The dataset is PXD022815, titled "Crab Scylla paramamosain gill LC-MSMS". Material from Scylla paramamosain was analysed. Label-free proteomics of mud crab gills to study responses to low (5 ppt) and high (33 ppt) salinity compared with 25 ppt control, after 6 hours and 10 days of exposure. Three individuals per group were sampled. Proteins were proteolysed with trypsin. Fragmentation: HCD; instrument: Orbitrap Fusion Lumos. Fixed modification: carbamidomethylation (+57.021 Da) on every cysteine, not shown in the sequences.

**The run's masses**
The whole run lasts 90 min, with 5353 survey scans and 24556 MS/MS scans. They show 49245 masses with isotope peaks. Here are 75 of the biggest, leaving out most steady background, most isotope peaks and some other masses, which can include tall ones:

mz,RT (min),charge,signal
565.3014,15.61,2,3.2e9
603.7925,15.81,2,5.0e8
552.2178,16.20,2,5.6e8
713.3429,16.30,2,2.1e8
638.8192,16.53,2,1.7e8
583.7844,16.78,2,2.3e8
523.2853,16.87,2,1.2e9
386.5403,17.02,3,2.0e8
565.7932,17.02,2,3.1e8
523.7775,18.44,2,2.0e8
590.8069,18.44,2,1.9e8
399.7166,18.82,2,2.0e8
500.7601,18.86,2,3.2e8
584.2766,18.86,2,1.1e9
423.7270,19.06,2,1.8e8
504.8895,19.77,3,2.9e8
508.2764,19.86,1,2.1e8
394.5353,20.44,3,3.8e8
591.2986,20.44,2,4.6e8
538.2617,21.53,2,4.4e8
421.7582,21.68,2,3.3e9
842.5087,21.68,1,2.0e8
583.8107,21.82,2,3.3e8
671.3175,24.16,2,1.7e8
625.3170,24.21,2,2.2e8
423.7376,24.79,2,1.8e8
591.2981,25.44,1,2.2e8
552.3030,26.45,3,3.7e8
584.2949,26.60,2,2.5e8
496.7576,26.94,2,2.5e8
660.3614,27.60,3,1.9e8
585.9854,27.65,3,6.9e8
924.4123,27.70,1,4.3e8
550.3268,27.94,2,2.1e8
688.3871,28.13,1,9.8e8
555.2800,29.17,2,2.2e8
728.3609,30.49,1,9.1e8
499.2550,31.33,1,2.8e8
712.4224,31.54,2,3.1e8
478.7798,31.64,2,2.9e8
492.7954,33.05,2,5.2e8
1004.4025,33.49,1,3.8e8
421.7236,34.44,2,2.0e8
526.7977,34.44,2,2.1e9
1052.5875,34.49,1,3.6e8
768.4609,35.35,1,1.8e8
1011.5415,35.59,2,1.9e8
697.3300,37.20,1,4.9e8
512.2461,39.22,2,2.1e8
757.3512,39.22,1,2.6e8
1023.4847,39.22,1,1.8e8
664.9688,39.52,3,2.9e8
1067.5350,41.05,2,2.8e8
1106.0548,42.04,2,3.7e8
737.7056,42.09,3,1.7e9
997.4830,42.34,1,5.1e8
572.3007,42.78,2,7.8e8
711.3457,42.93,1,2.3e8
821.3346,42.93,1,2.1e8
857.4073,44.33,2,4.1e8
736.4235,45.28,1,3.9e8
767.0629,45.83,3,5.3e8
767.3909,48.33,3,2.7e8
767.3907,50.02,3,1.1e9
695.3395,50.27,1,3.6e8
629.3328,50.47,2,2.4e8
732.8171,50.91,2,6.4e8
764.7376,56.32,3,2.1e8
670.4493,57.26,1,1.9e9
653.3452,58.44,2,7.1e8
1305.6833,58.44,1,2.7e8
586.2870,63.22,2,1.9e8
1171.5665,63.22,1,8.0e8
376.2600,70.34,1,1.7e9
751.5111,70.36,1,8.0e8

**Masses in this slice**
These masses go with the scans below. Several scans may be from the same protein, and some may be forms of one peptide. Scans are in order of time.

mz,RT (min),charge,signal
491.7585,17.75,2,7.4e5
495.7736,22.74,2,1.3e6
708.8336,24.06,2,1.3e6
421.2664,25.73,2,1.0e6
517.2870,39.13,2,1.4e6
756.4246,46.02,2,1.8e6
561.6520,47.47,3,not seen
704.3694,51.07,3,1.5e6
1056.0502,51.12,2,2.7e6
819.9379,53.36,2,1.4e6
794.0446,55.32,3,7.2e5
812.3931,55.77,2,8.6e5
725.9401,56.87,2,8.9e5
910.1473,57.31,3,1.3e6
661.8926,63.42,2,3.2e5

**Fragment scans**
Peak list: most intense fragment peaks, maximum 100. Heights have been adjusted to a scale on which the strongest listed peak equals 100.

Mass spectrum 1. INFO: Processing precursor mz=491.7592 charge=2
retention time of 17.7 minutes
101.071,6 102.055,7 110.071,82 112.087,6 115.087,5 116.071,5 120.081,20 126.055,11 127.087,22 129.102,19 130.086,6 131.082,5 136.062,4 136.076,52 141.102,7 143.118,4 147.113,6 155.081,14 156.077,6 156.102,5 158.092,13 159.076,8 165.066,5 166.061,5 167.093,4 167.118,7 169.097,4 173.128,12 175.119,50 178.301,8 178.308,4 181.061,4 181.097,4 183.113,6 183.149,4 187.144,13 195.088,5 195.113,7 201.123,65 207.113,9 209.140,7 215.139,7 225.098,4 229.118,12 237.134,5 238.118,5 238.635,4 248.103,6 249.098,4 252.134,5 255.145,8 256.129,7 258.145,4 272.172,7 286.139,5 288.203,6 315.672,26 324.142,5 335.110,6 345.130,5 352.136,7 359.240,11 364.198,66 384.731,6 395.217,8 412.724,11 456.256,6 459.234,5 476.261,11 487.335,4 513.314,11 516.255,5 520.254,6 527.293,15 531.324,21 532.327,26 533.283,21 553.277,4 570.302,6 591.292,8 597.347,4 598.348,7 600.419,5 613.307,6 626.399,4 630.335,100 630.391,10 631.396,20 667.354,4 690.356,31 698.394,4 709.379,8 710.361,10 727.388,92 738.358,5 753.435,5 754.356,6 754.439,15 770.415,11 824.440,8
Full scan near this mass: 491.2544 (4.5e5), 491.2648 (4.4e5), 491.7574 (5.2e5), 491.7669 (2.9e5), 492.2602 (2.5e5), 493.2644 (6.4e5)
Explained peaks: y1 at 175.119, y4 at 476.261, y5 at 533.283, y6 at 630.335, y6(2+) at 315.672, y7 at 727.388, y7(2+) at 364.198, y8 at 824.440, y8(2+) at 412.724, b2 at 159.076, b3 at 256.129, y1-NH3 at 158.092, y4-NH3 at 459.234, y5-NH3 at 516.255, y6-NH3 at 613.307, y7-NH3 at 710.361, b3-H2O at 238.118, a2 at 131.082, int GPP at 252.134, int PPGPGF at 553.277, R-NH3 immonium at 112.087, F immonium at 120.081
Putative IDs:
1. TGPPPGPGFR - 0.99

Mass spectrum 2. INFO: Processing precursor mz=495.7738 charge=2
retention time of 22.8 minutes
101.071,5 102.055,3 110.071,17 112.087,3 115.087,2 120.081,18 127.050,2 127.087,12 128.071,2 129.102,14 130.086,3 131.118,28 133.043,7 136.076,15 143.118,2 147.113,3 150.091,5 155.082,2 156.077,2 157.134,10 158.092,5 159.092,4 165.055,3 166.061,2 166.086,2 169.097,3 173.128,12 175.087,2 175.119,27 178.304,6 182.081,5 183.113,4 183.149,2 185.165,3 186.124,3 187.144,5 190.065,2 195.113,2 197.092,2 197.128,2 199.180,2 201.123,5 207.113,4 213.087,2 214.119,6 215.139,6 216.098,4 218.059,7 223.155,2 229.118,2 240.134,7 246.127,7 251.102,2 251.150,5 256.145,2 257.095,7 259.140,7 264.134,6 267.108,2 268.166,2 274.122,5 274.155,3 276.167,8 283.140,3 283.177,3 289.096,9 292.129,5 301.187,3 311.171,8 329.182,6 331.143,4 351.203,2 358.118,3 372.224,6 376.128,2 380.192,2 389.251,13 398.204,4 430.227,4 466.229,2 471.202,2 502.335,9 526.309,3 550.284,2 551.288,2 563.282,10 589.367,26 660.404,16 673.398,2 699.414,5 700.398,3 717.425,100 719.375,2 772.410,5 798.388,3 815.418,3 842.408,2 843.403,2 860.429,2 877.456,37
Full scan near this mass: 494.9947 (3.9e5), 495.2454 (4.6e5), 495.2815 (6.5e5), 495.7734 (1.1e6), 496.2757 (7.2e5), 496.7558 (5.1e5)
Explained peaks: y1 at 175.119, y2 at 276.167, y3 at 389.251, y4 at 502.335, y5 at 589.367, y6 at 660.404, y7 at 717.425, y8 at 877.456, b2 at 274.122, b3 at 331.143, y1-NH3 at 158.092, y2-NH3 at 259.140, y3-NH3 at 372.224, y7-H2O at 699.414, y7-NH3 at 700.398, y8-NH3 at 860.429, y8-H2O(2+) at 430.227, b5-H2O at 471.202, a2 at 246.127, int SI-CO at 173.128, int SI-H2O at 183.113, int IT-CO at 187.144, int CG-CO at 190.065, int IT-H2O at 197.128, int SI at 201.123, int IT at 215.139, int GAS at 216.098, int CG at 218.059, int CGA at 289.096, int GASI at 329.182, int CGAS at 376.128, R-NH3 immonium at 112.087, C(cam) immonium at 133.043
Putative IDs:
1. LCGASIITR - 0.99

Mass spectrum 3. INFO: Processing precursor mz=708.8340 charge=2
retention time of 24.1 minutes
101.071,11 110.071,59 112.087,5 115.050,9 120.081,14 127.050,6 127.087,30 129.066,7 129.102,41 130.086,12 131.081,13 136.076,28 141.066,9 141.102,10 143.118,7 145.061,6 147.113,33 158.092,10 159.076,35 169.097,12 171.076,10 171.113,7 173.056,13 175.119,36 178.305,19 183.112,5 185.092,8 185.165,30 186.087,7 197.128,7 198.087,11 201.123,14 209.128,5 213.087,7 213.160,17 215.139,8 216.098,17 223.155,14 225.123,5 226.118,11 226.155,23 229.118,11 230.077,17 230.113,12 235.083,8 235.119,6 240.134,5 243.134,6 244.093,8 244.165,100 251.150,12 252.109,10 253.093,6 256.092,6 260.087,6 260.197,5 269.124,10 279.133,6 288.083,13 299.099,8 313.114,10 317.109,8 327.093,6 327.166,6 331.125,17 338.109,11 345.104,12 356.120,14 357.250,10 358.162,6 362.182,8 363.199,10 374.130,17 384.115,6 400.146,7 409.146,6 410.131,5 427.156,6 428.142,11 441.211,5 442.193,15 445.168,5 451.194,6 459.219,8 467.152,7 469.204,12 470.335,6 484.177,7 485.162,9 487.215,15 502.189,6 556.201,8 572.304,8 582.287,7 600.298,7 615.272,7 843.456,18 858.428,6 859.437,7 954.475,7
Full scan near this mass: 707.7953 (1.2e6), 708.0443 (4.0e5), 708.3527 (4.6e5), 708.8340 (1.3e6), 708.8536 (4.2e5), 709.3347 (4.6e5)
Explained peaks: y1 at 147.113, y2 at 244.165, y3 at 357.250, y4 at 470.335, y9 at 843.456, b2 at 159.076, b3 at 216.098, b4 at 331.125, y1-H2O at 129.102, y1-NH3 at 130.086, y2-H2O at 226.155, b2-H2O at 141.066, b3-H2O at 198.087, b4-H2O at 313.114, b5-H2O at 428.142, b6-H2O at 485.162, b7-H2O at 556.201, a2 at 131.081, int GAG at 186.087, int GGD at 230.077, int DGA at 244.093, int GSD at 260.087, int GDD at 288.083, int GGSD at 317.109, int GGDD at 345.104
Putative IDs:
1. TGGDDGAGGGSDLLPK - 0.99

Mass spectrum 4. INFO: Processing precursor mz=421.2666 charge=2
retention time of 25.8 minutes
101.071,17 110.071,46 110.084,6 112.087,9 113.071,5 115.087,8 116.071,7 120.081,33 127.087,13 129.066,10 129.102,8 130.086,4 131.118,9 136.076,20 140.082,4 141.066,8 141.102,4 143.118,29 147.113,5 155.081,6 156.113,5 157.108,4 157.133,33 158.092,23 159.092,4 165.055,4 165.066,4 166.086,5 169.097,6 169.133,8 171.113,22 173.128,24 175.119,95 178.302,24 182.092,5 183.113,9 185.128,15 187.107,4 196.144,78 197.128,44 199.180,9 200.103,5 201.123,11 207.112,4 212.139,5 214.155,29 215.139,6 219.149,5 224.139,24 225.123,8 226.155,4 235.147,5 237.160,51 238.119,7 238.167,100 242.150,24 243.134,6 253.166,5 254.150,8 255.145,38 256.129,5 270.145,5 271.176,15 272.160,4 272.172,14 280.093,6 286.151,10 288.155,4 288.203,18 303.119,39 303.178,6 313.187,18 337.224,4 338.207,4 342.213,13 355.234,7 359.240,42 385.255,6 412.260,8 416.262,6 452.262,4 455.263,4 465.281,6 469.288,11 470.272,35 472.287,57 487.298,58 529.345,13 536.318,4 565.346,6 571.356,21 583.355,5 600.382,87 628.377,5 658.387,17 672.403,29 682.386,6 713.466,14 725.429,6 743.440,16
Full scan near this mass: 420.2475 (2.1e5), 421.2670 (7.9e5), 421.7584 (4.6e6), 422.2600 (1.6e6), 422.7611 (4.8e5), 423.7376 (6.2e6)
Explained peaks: y1 at 175.119, y2 at 288.203, y3 at 359.240, y4 at 487.298, y5 at 600.382, y6 at 713.466, b2 at 242.150, b3 at 355.234, y1-H2O at 157.108, y1-NH3 at 158.092, y2-NH3 at 271.176, y3-NH3 at 342.213, y4-H2O at 469.288, y4-NH3 at 470.272, y5-NH3 at 583.355, b2-H2O at 224.139, b2-NH3 at 225.123, b3-H2O at 337.224, b3-NH3 at 338.207, b4-H2O at 465.281, b5-H2O at 536.318, a1 at 101.071, a2 at 214.155, parent-H2O(2+) at 412.260, int LQA at 313.187, R-NH3 immonium at 112.087
Putative IDs:
1. QLLQALR - 0.99
Further peaks fit a co-eluting peptide: VATVSLPR (2+), giving b2 at 171.113, b3 at 272.160, y2 at 272.172, y3 at 385.255, y4 at 472.287, y5 at 571.356, y6 at 672.403, y7 at 743.440

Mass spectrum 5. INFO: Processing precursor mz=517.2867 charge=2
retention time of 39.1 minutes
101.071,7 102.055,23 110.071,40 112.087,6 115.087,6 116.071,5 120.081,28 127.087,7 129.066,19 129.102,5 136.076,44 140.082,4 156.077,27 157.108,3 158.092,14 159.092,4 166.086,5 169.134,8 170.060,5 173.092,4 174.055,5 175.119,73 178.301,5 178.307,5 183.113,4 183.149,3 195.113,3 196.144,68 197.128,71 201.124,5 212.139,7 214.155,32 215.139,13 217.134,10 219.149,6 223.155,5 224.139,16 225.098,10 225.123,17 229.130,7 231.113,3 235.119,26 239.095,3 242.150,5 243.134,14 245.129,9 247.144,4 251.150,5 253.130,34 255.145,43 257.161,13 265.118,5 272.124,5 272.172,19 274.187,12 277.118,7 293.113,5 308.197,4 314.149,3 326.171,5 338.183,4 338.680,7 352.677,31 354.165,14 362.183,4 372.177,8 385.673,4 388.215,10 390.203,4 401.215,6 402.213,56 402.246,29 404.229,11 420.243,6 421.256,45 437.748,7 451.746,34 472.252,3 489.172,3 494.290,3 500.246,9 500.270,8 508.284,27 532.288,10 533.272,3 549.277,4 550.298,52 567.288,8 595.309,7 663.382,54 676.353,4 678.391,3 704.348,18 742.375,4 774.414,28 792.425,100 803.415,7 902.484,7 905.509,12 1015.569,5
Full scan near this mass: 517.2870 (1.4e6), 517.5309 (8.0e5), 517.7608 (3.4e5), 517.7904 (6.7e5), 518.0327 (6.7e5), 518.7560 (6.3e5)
Explained peaks: y1 at 175.119, y2 at 274.187, y3 at 421.256, y4 at 550.298, y5 at 663.382, y6 at 792.425, y7 at 905.509, b2 at 242.150, y1-H2O at 157.108, y1-NH3 at 158.092, y2-NH3 at 257.161, y3-NH3 at 404.229, y4-H2O at 532.288, y4-NH3 at 533.272, y6-H2O at 774.414, b2-H2O at 224.139, b2-NH3 at 225.123, b3-NH3 at 354.165, b5-H2O at 595.309, b6-H2O at 742.375, a1 at 101.071, a2 at 214.155, parent-H2O(2+) at 508.284, int ELE at 372.177, int LEF at 390.203, E immonium at 102.055, R-NH3 immonium at 112.087, F immonium at 120.081
Putative IDs:
1. QIELEFVR - 0.99

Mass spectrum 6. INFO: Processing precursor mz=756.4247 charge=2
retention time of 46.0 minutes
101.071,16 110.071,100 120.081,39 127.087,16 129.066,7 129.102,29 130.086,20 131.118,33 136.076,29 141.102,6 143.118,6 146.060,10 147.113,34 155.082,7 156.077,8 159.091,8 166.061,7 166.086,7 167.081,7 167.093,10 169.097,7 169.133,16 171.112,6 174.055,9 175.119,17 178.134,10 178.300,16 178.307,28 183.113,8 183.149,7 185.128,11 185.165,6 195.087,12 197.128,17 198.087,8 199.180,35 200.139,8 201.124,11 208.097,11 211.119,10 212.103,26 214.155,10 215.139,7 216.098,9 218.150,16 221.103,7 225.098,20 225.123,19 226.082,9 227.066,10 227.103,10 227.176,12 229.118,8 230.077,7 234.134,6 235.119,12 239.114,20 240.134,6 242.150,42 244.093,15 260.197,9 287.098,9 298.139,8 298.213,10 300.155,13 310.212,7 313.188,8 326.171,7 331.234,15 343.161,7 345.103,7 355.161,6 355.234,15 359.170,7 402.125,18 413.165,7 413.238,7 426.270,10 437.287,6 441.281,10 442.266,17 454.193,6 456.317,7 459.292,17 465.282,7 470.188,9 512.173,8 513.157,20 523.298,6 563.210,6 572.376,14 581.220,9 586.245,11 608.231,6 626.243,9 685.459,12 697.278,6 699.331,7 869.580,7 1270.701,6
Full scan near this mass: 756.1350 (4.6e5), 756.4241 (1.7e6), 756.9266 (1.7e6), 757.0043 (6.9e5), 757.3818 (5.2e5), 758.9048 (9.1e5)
Explained peaks: y1 at 147.113, y2 at 218.150, y3 at 331.234, y4 at 459.292, y5 at 572.376, y6 at 685.459, y8 at 869.580, y12 at 1270.701, b2 at 242.150, y1-H2O at 129.102, y1-NH3 at 130.086, y2-H2O at 200.139, y2-NH3 at 201.124, y4-H2O at 441.281, y4-NH3 at 442.266, b2-NH3 at 225.123, b6-NH3 at 626.243, a2 at 214.155, Q immonium at 101.071
Putative IDs:
1. IQDGNDIALIQLAK - 0.99

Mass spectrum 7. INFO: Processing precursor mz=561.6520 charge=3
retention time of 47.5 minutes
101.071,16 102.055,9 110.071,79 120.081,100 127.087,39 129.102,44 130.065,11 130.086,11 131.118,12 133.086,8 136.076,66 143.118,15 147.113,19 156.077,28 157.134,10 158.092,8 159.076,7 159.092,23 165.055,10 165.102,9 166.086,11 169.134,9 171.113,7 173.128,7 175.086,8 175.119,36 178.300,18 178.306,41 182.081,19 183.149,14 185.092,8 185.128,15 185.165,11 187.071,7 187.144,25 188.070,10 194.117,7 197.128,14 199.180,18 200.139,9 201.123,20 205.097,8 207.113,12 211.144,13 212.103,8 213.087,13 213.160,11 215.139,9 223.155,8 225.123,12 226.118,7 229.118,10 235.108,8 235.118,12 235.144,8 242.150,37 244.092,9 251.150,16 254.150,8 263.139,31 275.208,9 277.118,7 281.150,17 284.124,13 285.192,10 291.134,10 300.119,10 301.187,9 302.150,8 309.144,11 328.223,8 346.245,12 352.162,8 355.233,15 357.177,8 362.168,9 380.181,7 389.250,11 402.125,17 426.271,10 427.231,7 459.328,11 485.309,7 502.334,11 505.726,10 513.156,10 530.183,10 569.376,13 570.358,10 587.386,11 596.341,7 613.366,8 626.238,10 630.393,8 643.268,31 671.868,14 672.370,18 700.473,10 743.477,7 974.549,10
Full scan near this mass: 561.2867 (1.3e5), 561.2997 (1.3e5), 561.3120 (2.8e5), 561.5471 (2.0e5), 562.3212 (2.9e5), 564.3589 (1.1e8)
Explained peaks: y1 at 147.113, y3 at 389.250, y4 at 502.334, y5 at 630.393, y6 at 743.477, b2 at 242.150, b3 at 357.177, b6 at 643.268, y1-H2O at 129.102, y1-NH3 at 130.086, y2-NH3 at 301.187, y4-NH3 at 485.309, y5-NH3 at 613.366, b2-NH3 at 225.123, b6-NH3 at 626.238, Q immonium at 101.071
Putative IDs:
1. IQDGNDIALIQLAK(+43.01)K - 0.30
2. something unlisted - 0.70

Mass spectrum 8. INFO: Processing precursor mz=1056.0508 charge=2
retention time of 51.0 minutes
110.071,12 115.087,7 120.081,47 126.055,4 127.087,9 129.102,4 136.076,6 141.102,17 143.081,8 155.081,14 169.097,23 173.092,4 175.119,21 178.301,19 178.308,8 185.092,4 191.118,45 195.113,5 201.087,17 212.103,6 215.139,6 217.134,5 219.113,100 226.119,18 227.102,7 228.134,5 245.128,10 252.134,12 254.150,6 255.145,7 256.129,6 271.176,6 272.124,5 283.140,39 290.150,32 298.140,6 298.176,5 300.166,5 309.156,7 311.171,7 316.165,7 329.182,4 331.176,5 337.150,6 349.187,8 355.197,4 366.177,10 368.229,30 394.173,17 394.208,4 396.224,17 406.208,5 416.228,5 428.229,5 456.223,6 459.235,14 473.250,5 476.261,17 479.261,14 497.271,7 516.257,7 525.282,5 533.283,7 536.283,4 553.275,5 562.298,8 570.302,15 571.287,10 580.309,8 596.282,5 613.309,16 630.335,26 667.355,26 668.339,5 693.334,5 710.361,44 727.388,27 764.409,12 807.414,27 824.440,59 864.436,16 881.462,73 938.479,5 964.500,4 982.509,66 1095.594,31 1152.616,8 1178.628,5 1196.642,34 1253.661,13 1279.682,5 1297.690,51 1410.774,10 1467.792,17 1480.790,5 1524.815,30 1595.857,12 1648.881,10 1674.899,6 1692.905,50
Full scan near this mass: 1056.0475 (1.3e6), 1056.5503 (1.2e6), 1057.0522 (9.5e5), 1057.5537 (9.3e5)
Against scan 1, this peptide measures about 1128.58 Da heavier. Recurring here: that scan's y1, y4, y5, y6, y7 and y8.
Explained peaks: y1 at 175.119, y4 at 476.261, y5 at 533.283, y6 at 630.335, y7 at 727.388, y8 at 824.440, y9 at 881.462, y10 at 982.509, y11 at 1095.594, y12 at 1196.642, y13 at 1297.690, y14 at 1410.774, y15 at 1467.792, y16 at 1524.815, y17 at 1595.857, y18 at 1692.905, b2 at 219.113, b3 at 290.150, y4-NH3 at 459.235, y5-NH3 at 516.257, y6-NH3 at 613.309, y7-NH3 at 710.361, y8-NH3 at 807.414, y9-NH3 at 864.436, y10-H2O at 964.500, y12-H2O at 1178.628, y13-H2O at 1279.682, y18-H2O at 1674.899, y20-NH3(2+) at 938.479, a2 at 191.118, int AA-CO at 115.087, int GP-CO at 127.087, int PA-CO at 141.102, int AA at 143.081, int GP at 155.081, int PA at 169.097, int AE-CO at 173.092, int PP at 195.113, int AE at 201.087, int GPG at 212.103, int LT at 215.139, int PAG at 226.119, int EP at 227.102, int GGL at 228.134, int GPP at 252.134, int TGP at 256.129, int AAE at 272.124, int PAGG at 283.140, int AEP at 298.140, int PGPG at 309.156, int GGLT at 329.182, int GPPP at 349.187, int PAGGL at 396.224, int PPGPG at 406.208, int PGPGF at 456.223, int PAGGLT at 497.271, int PPGPGF at 553.275, F immonium at 120.081
Putative IDs:
1. FAAEPAGGLTTLTGPPPGPGFR - 0.99

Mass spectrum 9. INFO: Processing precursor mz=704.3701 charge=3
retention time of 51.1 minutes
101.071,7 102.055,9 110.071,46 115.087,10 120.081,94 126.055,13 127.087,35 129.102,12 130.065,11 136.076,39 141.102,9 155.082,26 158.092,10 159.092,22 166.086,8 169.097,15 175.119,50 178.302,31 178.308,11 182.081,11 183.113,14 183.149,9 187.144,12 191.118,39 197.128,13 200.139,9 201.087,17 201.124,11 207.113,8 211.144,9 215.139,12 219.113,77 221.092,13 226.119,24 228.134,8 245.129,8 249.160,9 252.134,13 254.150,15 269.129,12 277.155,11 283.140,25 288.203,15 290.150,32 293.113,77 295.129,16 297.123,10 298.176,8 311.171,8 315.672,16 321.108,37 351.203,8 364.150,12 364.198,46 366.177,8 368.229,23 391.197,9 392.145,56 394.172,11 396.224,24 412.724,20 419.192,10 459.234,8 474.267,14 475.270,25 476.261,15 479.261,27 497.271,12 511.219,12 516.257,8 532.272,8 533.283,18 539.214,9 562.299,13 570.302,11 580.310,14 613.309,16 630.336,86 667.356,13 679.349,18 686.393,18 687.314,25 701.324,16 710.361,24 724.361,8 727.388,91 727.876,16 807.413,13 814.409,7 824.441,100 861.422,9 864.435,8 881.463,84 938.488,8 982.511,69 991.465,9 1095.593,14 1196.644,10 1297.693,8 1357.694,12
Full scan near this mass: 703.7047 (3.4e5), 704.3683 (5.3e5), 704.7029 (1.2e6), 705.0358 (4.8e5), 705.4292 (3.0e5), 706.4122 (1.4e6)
Same neutral mass as scan 8, in a different charge state and at about the same time. Shared peaks include scan 8's y6, y7, y8, y9, y10, y11, y12 and y13.
Explained peaks: y1 at 175.119, y4 at 476.261, y5 at 533.283, y6 at 630.336, y6(2+) at 315.672, y7 at 727.388, y7(2+) at 364.198, y8 at 824.441, y8(2+) at 412.724, y9 at 881.463, y10 at 982.511, y11 at 1095.593, y12 at 1196.644, y13 at 1297.693, b2 at 219.113, b3 at 290.150, b4 at 419.192, b8 at 701.324, b9 at 814.409, y1-NH3 at 158.092, y4-NH3 at 459.234, y5-NH3 at 516.257, y6-NH3 at 613.309, y7-NH3 at 710.361, y8-NH3 at 807.413, y9-NH3 at 864.435, y20-NH3(2+) at 938.488, a2 at 191.118, a4 at 391.197, int GP-CO at 127.087, int PA-CO at 141.102, int GP at 155.082, int PA at 169.097, int LT-CO at 187.144, int LT-H2O at 197.128, int AE at 201.087, int LT at 215.139, int PAG at 226.119, int GGL at 228.134, int GPP at 252.134, int PAGG at 283.140, int PAGGL at 396.224, int PAGGLT at 497.271, E immonium at 102.055, F immonium at 120.081
Putative IDs:
1. FAAEPAGGLTTLTGPPPGPGFR - 0.99

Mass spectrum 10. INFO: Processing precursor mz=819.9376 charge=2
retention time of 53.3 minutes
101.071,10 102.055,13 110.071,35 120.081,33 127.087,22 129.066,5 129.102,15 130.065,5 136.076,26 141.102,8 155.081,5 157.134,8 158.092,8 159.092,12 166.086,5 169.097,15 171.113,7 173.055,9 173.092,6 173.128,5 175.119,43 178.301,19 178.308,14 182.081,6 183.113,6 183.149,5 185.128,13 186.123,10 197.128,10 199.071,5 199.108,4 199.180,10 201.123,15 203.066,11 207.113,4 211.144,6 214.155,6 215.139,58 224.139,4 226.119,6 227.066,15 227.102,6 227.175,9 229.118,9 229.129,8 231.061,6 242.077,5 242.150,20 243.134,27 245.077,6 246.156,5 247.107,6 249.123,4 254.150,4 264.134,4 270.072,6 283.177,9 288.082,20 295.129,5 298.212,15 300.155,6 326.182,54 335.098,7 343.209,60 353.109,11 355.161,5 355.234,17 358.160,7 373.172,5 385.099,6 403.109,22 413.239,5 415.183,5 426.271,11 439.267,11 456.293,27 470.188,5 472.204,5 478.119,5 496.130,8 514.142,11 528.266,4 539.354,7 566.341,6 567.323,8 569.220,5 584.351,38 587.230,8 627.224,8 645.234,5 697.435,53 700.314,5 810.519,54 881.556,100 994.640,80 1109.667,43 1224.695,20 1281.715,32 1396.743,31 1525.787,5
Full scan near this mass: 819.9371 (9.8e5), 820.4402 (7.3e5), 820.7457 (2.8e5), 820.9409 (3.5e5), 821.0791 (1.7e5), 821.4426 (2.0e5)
Explained peaks: y1 at 175.119, y2 at 246.156, y3 at 343.209, y4 at 456.293, y5 at 584.351, y6 at 697.435, y7 at 810.519, y8 at 881.556, y9 at 994.640, y10 at 1109.667, y11 at 1224.695, y12 at 1281.715, y13 at 1396.743, y14 at 1525.787, b2 at 243.134, b3 at 358.160, b4 at 415.183, b6 at 645.234, y1-NH3 at 158.092, y2-NH3 at 229.129, y3-NH3 at 326.182, y4-NH3 at 439.267, y5-NH3 at 567.323, b6-H2O at 627.224, a2 at 215.139, int PA-CO at 141.102, int IA-CO at 157.134, int PA at 169.097, int DG at 173.055, int LP-CO at 183.149, int IA at 185.128, int LI-CO at 199.180, int DI-CO at 201.123, int N(+0.98)D-CO at 203.066, int LP at 211.144, int IQ-CO at 214.155, int ED-H2O at 227.066, int LI at 227.175, int DI at 229.118, int N(+0.98)D at 231.061, int IQ at 242.150, int ED at 245.077, int DGN(+0.98) at 288.082, int IAL at 298.212, int DIA at 300.155, int LIQ at 355.234, int DGN(+0.98)D at 403.109, int DIAL at 413.239, int ALIQ at 426.271, Q immonium at 101.071, E immonium at 102.055
Putative IDs:
1. IEDGN(+0.98)DIALIQLPAR - 0.99

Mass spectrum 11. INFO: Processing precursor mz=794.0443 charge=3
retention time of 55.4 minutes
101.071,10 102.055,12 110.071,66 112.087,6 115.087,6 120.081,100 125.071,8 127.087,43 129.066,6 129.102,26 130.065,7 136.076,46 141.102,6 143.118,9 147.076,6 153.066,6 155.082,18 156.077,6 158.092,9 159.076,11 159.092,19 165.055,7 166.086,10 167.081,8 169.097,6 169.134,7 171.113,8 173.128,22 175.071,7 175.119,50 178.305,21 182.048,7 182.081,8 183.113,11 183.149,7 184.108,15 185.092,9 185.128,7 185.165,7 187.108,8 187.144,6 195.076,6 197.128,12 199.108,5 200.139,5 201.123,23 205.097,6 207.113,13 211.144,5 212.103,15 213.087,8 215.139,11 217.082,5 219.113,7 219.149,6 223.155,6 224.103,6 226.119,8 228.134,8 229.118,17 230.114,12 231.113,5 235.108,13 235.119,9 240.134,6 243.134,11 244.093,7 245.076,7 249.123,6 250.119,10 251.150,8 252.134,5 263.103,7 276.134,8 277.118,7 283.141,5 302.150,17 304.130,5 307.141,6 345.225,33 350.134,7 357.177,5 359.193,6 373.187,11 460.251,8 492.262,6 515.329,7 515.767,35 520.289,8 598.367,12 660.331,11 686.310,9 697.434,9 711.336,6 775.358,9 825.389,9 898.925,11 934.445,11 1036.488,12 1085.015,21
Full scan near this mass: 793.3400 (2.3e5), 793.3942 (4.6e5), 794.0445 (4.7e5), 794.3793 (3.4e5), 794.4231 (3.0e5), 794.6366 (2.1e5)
Explained peaks: y1 at 175.119, y3 at 345.225, y4 at 460.251, y6 at 660.331, y7 at 775.358, y9(2+) at 515.767, y12(2+) at 711.336, y14(2+) at 825.389, y15(2+) at 898.925, y16(2+) at 934.445, y18(2+) at 1036.488, y19(2+) at 1085.015, b2 at 212.103, y1-NH3 at 158.092, b2-NH3 at 195.076, a2 at 184.108, int PPG at 252.134, int GFA at 276.134, int PGF at 302.150, int PGFA at 373.187, E immonium at 102.055, R-NH3 immonium at 112.087, F immonium at 120.081
Putative IDs:
1. NPPGFAFVEFEDVRDAEDAVR - 0.99

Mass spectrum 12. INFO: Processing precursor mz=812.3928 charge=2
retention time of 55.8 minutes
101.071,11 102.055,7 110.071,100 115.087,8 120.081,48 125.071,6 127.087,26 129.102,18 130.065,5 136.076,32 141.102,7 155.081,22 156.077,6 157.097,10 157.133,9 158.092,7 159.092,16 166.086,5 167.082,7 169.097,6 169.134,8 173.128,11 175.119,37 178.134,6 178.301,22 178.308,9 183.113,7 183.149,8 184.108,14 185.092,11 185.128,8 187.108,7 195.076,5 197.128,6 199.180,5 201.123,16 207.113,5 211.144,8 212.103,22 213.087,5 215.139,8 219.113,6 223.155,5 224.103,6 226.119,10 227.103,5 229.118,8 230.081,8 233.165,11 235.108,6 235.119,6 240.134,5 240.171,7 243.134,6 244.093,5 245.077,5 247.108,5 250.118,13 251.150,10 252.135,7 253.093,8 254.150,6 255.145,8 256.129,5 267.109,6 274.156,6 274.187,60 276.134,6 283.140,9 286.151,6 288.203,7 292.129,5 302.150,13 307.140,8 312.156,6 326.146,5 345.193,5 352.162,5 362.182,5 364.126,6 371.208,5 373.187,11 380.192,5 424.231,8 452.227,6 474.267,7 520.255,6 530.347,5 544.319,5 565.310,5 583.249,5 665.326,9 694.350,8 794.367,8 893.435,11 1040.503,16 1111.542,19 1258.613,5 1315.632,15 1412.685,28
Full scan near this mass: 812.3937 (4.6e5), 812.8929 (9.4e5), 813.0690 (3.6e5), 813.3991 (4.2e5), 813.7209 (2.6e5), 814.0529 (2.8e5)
Explained peaks: y1 at 175.119, y2 at 274.187, y5 at 665.326, y6 at 794.367, y7 at 893.435, y8 at 1040.503, y9 at 1111.542, y10 at 1258.613, y11 at 1315.632, y12 at 1412.685, b2 at 212.103, y1-NH3 at 158.092, y3-H2O at 371.208, b2-NH3 at 195.076, b3-NH3 at 292.129, a2 at 184.108, int PPG at 252.135, int GFA at 276.134, int PGF at 302.150, int PGFA at 373.187, int PGFAF at 520.255, E immonium at 102.055, F immonium at 120.081
Putative IDs:
1. NPPGFAFVEFEDVR - 0.99

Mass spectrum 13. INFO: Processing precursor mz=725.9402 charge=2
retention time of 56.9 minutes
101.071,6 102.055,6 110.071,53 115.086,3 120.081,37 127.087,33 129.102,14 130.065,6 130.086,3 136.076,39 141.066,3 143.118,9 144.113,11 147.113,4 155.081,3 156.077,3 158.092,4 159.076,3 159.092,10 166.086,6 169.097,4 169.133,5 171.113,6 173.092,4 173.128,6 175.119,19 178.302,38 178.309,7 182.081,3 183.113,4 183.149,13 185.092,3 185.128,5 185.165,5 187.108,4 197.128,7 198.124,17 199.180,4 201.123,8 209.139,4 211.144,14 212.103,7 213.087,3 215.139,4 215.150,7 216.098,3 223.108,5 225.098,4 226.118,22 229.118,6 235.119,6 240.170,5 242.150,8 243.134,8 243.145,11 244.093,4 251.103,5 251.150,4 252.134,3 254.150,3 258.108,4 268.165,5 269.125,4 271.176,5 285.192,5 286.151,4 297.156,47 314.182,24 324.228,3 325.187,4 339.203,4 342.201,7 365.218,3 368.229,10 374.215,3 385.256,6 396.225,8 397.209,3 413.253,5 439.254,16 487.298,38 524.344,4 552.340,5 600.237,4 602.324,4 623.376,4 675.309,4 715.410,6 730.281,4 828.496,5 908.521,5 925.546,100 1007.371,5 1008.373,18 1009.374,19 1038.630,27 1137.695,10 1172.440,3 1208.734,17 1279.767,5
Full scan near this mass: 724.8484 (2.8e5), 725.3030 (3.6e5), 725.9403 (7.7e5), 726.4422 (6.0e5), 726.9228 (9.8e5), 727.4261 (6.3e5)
Explained peaks: y1 at 175.119, y3 at 374.215, y4 at 487.298, y5 at 602.324, y6 at 715.410, y7 at 828.496, y8 at 925.546, y9 at 1038.630, y10 at 1137.695, y11 at 1208.734, y12 at 1279.767, b2 at 243.145, b3 at 314.182, b4 at 413.253, y1-NH3 at 158.092, y2-NH3 at 286.151, y8-NH3 at 908.521, b2-NH3 at 226.118, b3-NH3 at 297.156, b4-NH3 at 396.225, a1 at 144.113, a2 at 215.150, a4 at 385.256, int AAV at 242.150, int IPL at 324.228, int LLD at 342.201, int PLLD at 439.254, int PLLDL at 552.340, int PLLDLA at 623.376, Q immonium at 101.071
Putative IDs:
1. K(+43.01)AAVIPLLDLAQR - 0.85
2. something unlisted - 0.15

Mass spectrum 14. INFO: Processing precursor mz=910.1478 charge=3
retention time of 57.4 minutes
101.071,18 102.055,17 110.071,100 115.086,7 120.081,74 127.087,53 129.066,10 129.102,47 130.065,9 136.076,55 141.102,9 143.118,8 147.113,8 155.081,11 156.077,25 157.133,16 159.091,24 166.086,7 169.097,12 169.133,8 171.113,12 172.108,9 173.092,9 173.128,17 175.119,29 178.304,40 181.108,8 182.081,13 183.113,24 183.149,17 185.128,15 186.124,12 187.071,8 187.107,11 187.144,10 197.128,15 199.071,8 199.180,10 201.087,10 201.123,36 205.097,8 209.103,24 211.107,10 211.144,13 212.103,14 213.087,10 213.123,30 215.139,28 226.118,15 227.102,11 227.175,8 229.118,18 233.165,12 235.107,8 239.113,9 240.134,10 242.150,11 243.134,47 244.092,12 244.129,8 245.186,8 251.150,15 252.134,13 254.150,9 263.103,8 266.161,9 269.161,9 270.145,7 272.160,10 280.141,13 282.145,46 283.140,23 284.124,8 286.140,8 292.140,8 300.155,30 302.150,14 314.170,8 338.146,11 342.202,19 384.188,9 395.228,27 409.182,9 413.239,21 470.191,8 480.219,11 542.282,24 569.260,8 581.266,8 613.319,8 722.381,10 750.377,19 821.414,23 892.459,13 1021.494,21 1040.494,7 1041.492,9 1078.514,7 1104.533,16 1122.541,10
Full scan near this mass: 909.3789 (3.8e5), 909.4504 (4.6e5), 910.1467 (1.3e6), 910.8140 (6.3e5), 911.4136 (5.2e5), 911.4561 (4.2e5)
Explained peaks: nothing assigned
Putative IDs: none found

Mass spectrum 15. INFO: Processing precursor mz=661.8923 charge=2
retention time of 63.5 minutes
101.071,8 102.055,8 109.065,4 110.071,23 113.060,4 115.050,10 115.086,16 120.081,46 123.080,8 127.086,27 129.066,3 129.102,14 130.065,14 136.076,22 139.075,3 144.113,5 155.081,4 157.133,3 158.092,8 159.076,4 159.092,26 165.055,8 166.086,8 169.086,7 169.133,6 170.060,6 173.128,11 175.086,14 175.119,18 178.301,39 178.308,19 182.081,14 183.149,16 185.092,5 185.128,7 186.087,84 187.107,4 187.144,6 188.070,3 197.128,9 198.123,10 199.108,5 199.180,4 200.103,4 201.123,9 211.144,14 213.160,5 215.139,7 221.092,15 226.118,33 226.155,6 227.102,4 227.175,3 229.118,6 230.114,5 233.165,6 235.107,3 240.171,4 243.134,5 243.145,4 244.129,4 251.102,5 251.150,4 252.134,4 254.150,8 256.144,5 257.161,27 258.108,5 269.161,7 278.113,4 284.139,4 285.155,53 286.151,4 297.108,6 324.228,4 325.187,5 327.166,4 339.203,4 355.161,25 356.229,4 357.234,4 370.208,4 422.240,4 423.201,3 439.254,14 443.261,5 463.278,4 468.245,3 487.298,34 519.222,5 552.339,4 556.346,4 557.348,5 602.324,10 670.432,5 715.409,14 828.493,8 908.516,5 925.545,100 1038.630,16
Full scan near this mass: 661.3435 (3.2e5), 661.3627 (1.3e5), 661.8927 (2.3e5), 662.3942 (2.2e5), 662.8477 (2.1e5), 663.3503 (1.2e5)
Relative to scan 13, the neutral mass is about 128.10 Da lighter. Shared peaks include scan 13's y1, y4, y5, y6, y7, y8 and y9. Shifted by that mass: that scan's b2 to 115.050 (b1 here), b3 to 186.087 (b2 here), b4 to 285.155 (b3 here).
Explained peaks: y1 at 175.119, y4 at 487.298, y5 at 602.324, y6 at 715.409, y7 at 828.493, y8 at 925.545, y8(2+) at 463.278, y9 at 1038.630, b1 at 115.050, b2 at 186.087, b3 at 285.155, y2-NH3 at 286.151, y8-NH3 at 908.516, a2 at 158.092, a3 at 257.161, int IPL at 324.228, int PLLD at 439.254, int PLLDL at 552.339, Q immonium at 101.071
Putative IDs:
1. (+43.01)-AAVIPLLDLAQR - 0.85
2. something unlisted - 0.15

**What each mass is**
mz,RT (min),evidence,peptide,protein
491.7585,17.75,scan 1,TGPPPGPGFR,Uncharacterized protein (A0AAW0SVY5)
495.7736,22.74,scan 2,LCGASIITR,Peptidase S1 domain-containing protein (A0AAW0TZH5)
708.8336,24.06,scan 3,TGGDDGAGGGSDLLPK,PPAF-1
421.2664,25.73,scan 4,QLLQALR,PPAF-1
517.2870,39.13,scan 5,QIELEFVR,PPAF-1
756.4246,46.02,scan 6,IQDGNDIALIQLAK,Peptidase S1 domain-containing protein (A0AAW0TZH5)
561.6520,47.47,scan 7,IQDGNDIALIQLAK(+43.01)K (only a guess),"Peptidase S1 domain-containing protein (A0AAW0TZH5), if the peptide is right"
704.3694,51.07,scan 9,FAAEPAGGLTTLTGPPPGPGFR,Uncharacterized protein (A0AAW0SVY5)
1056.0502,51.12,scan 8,FAAEPAGGLTTLTGPPPGPGFR,Uncharacterized protein (A0AAW0SVY5)
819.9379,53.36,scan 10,IEDGN(+0.98)DIALIQLPAR,Peptidase S1 domain-containing protein (A0AAW0TZH5)
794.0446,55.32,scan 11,NPPGFAFVEFEDVRDAEDAVR,Splicing factor arginine/serine-rich 7 (D2DST7)
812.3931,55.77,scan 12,NPPGFAFVEFEDVR,Splicing factor arginine/serine-rich 7 (D2DST7)
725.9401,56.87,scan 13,K(+43.01)AAVIPLLDLAQR,Uncharacterized protein (A0AAW0SVY5)
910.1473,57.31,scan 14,not assigned,-
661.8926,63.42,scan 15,(+43.01)-AAVIPLLDLAQR,Uncharacterized protein (A0AAW0SVY5)

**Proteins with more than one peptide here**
- Scans 1, 8, 9, 13 and 15: 4 peptides of Uncharacterized protein (O3P69_019454, A0AAW0SVY5). These scans cover residues 70-82 and 218-239 of its 244 residues.
- Scans 2, 6 and 10: 3 peptides of Peptidase S1 domain-containing protein (O3P69_014856, A0AAW0TZH5). These scans cover residues 192-205, 406-414 and 465-479 of its 618 residues. Scan 7 may belong here too.
- Scans 3, 4 and 5: 3 peptides of CLIP domain-containing serine protease (PPAF-1, A0A139ZSY5). These scans cover residues 49-55, 90-105 and 168-175 of its 376 residues.
- Scans 11 and 12: 2 peptides of Splicing factor arginine/serine-rich 7 (D2DST7). These scans cover residues 41-61 of its 119 residues.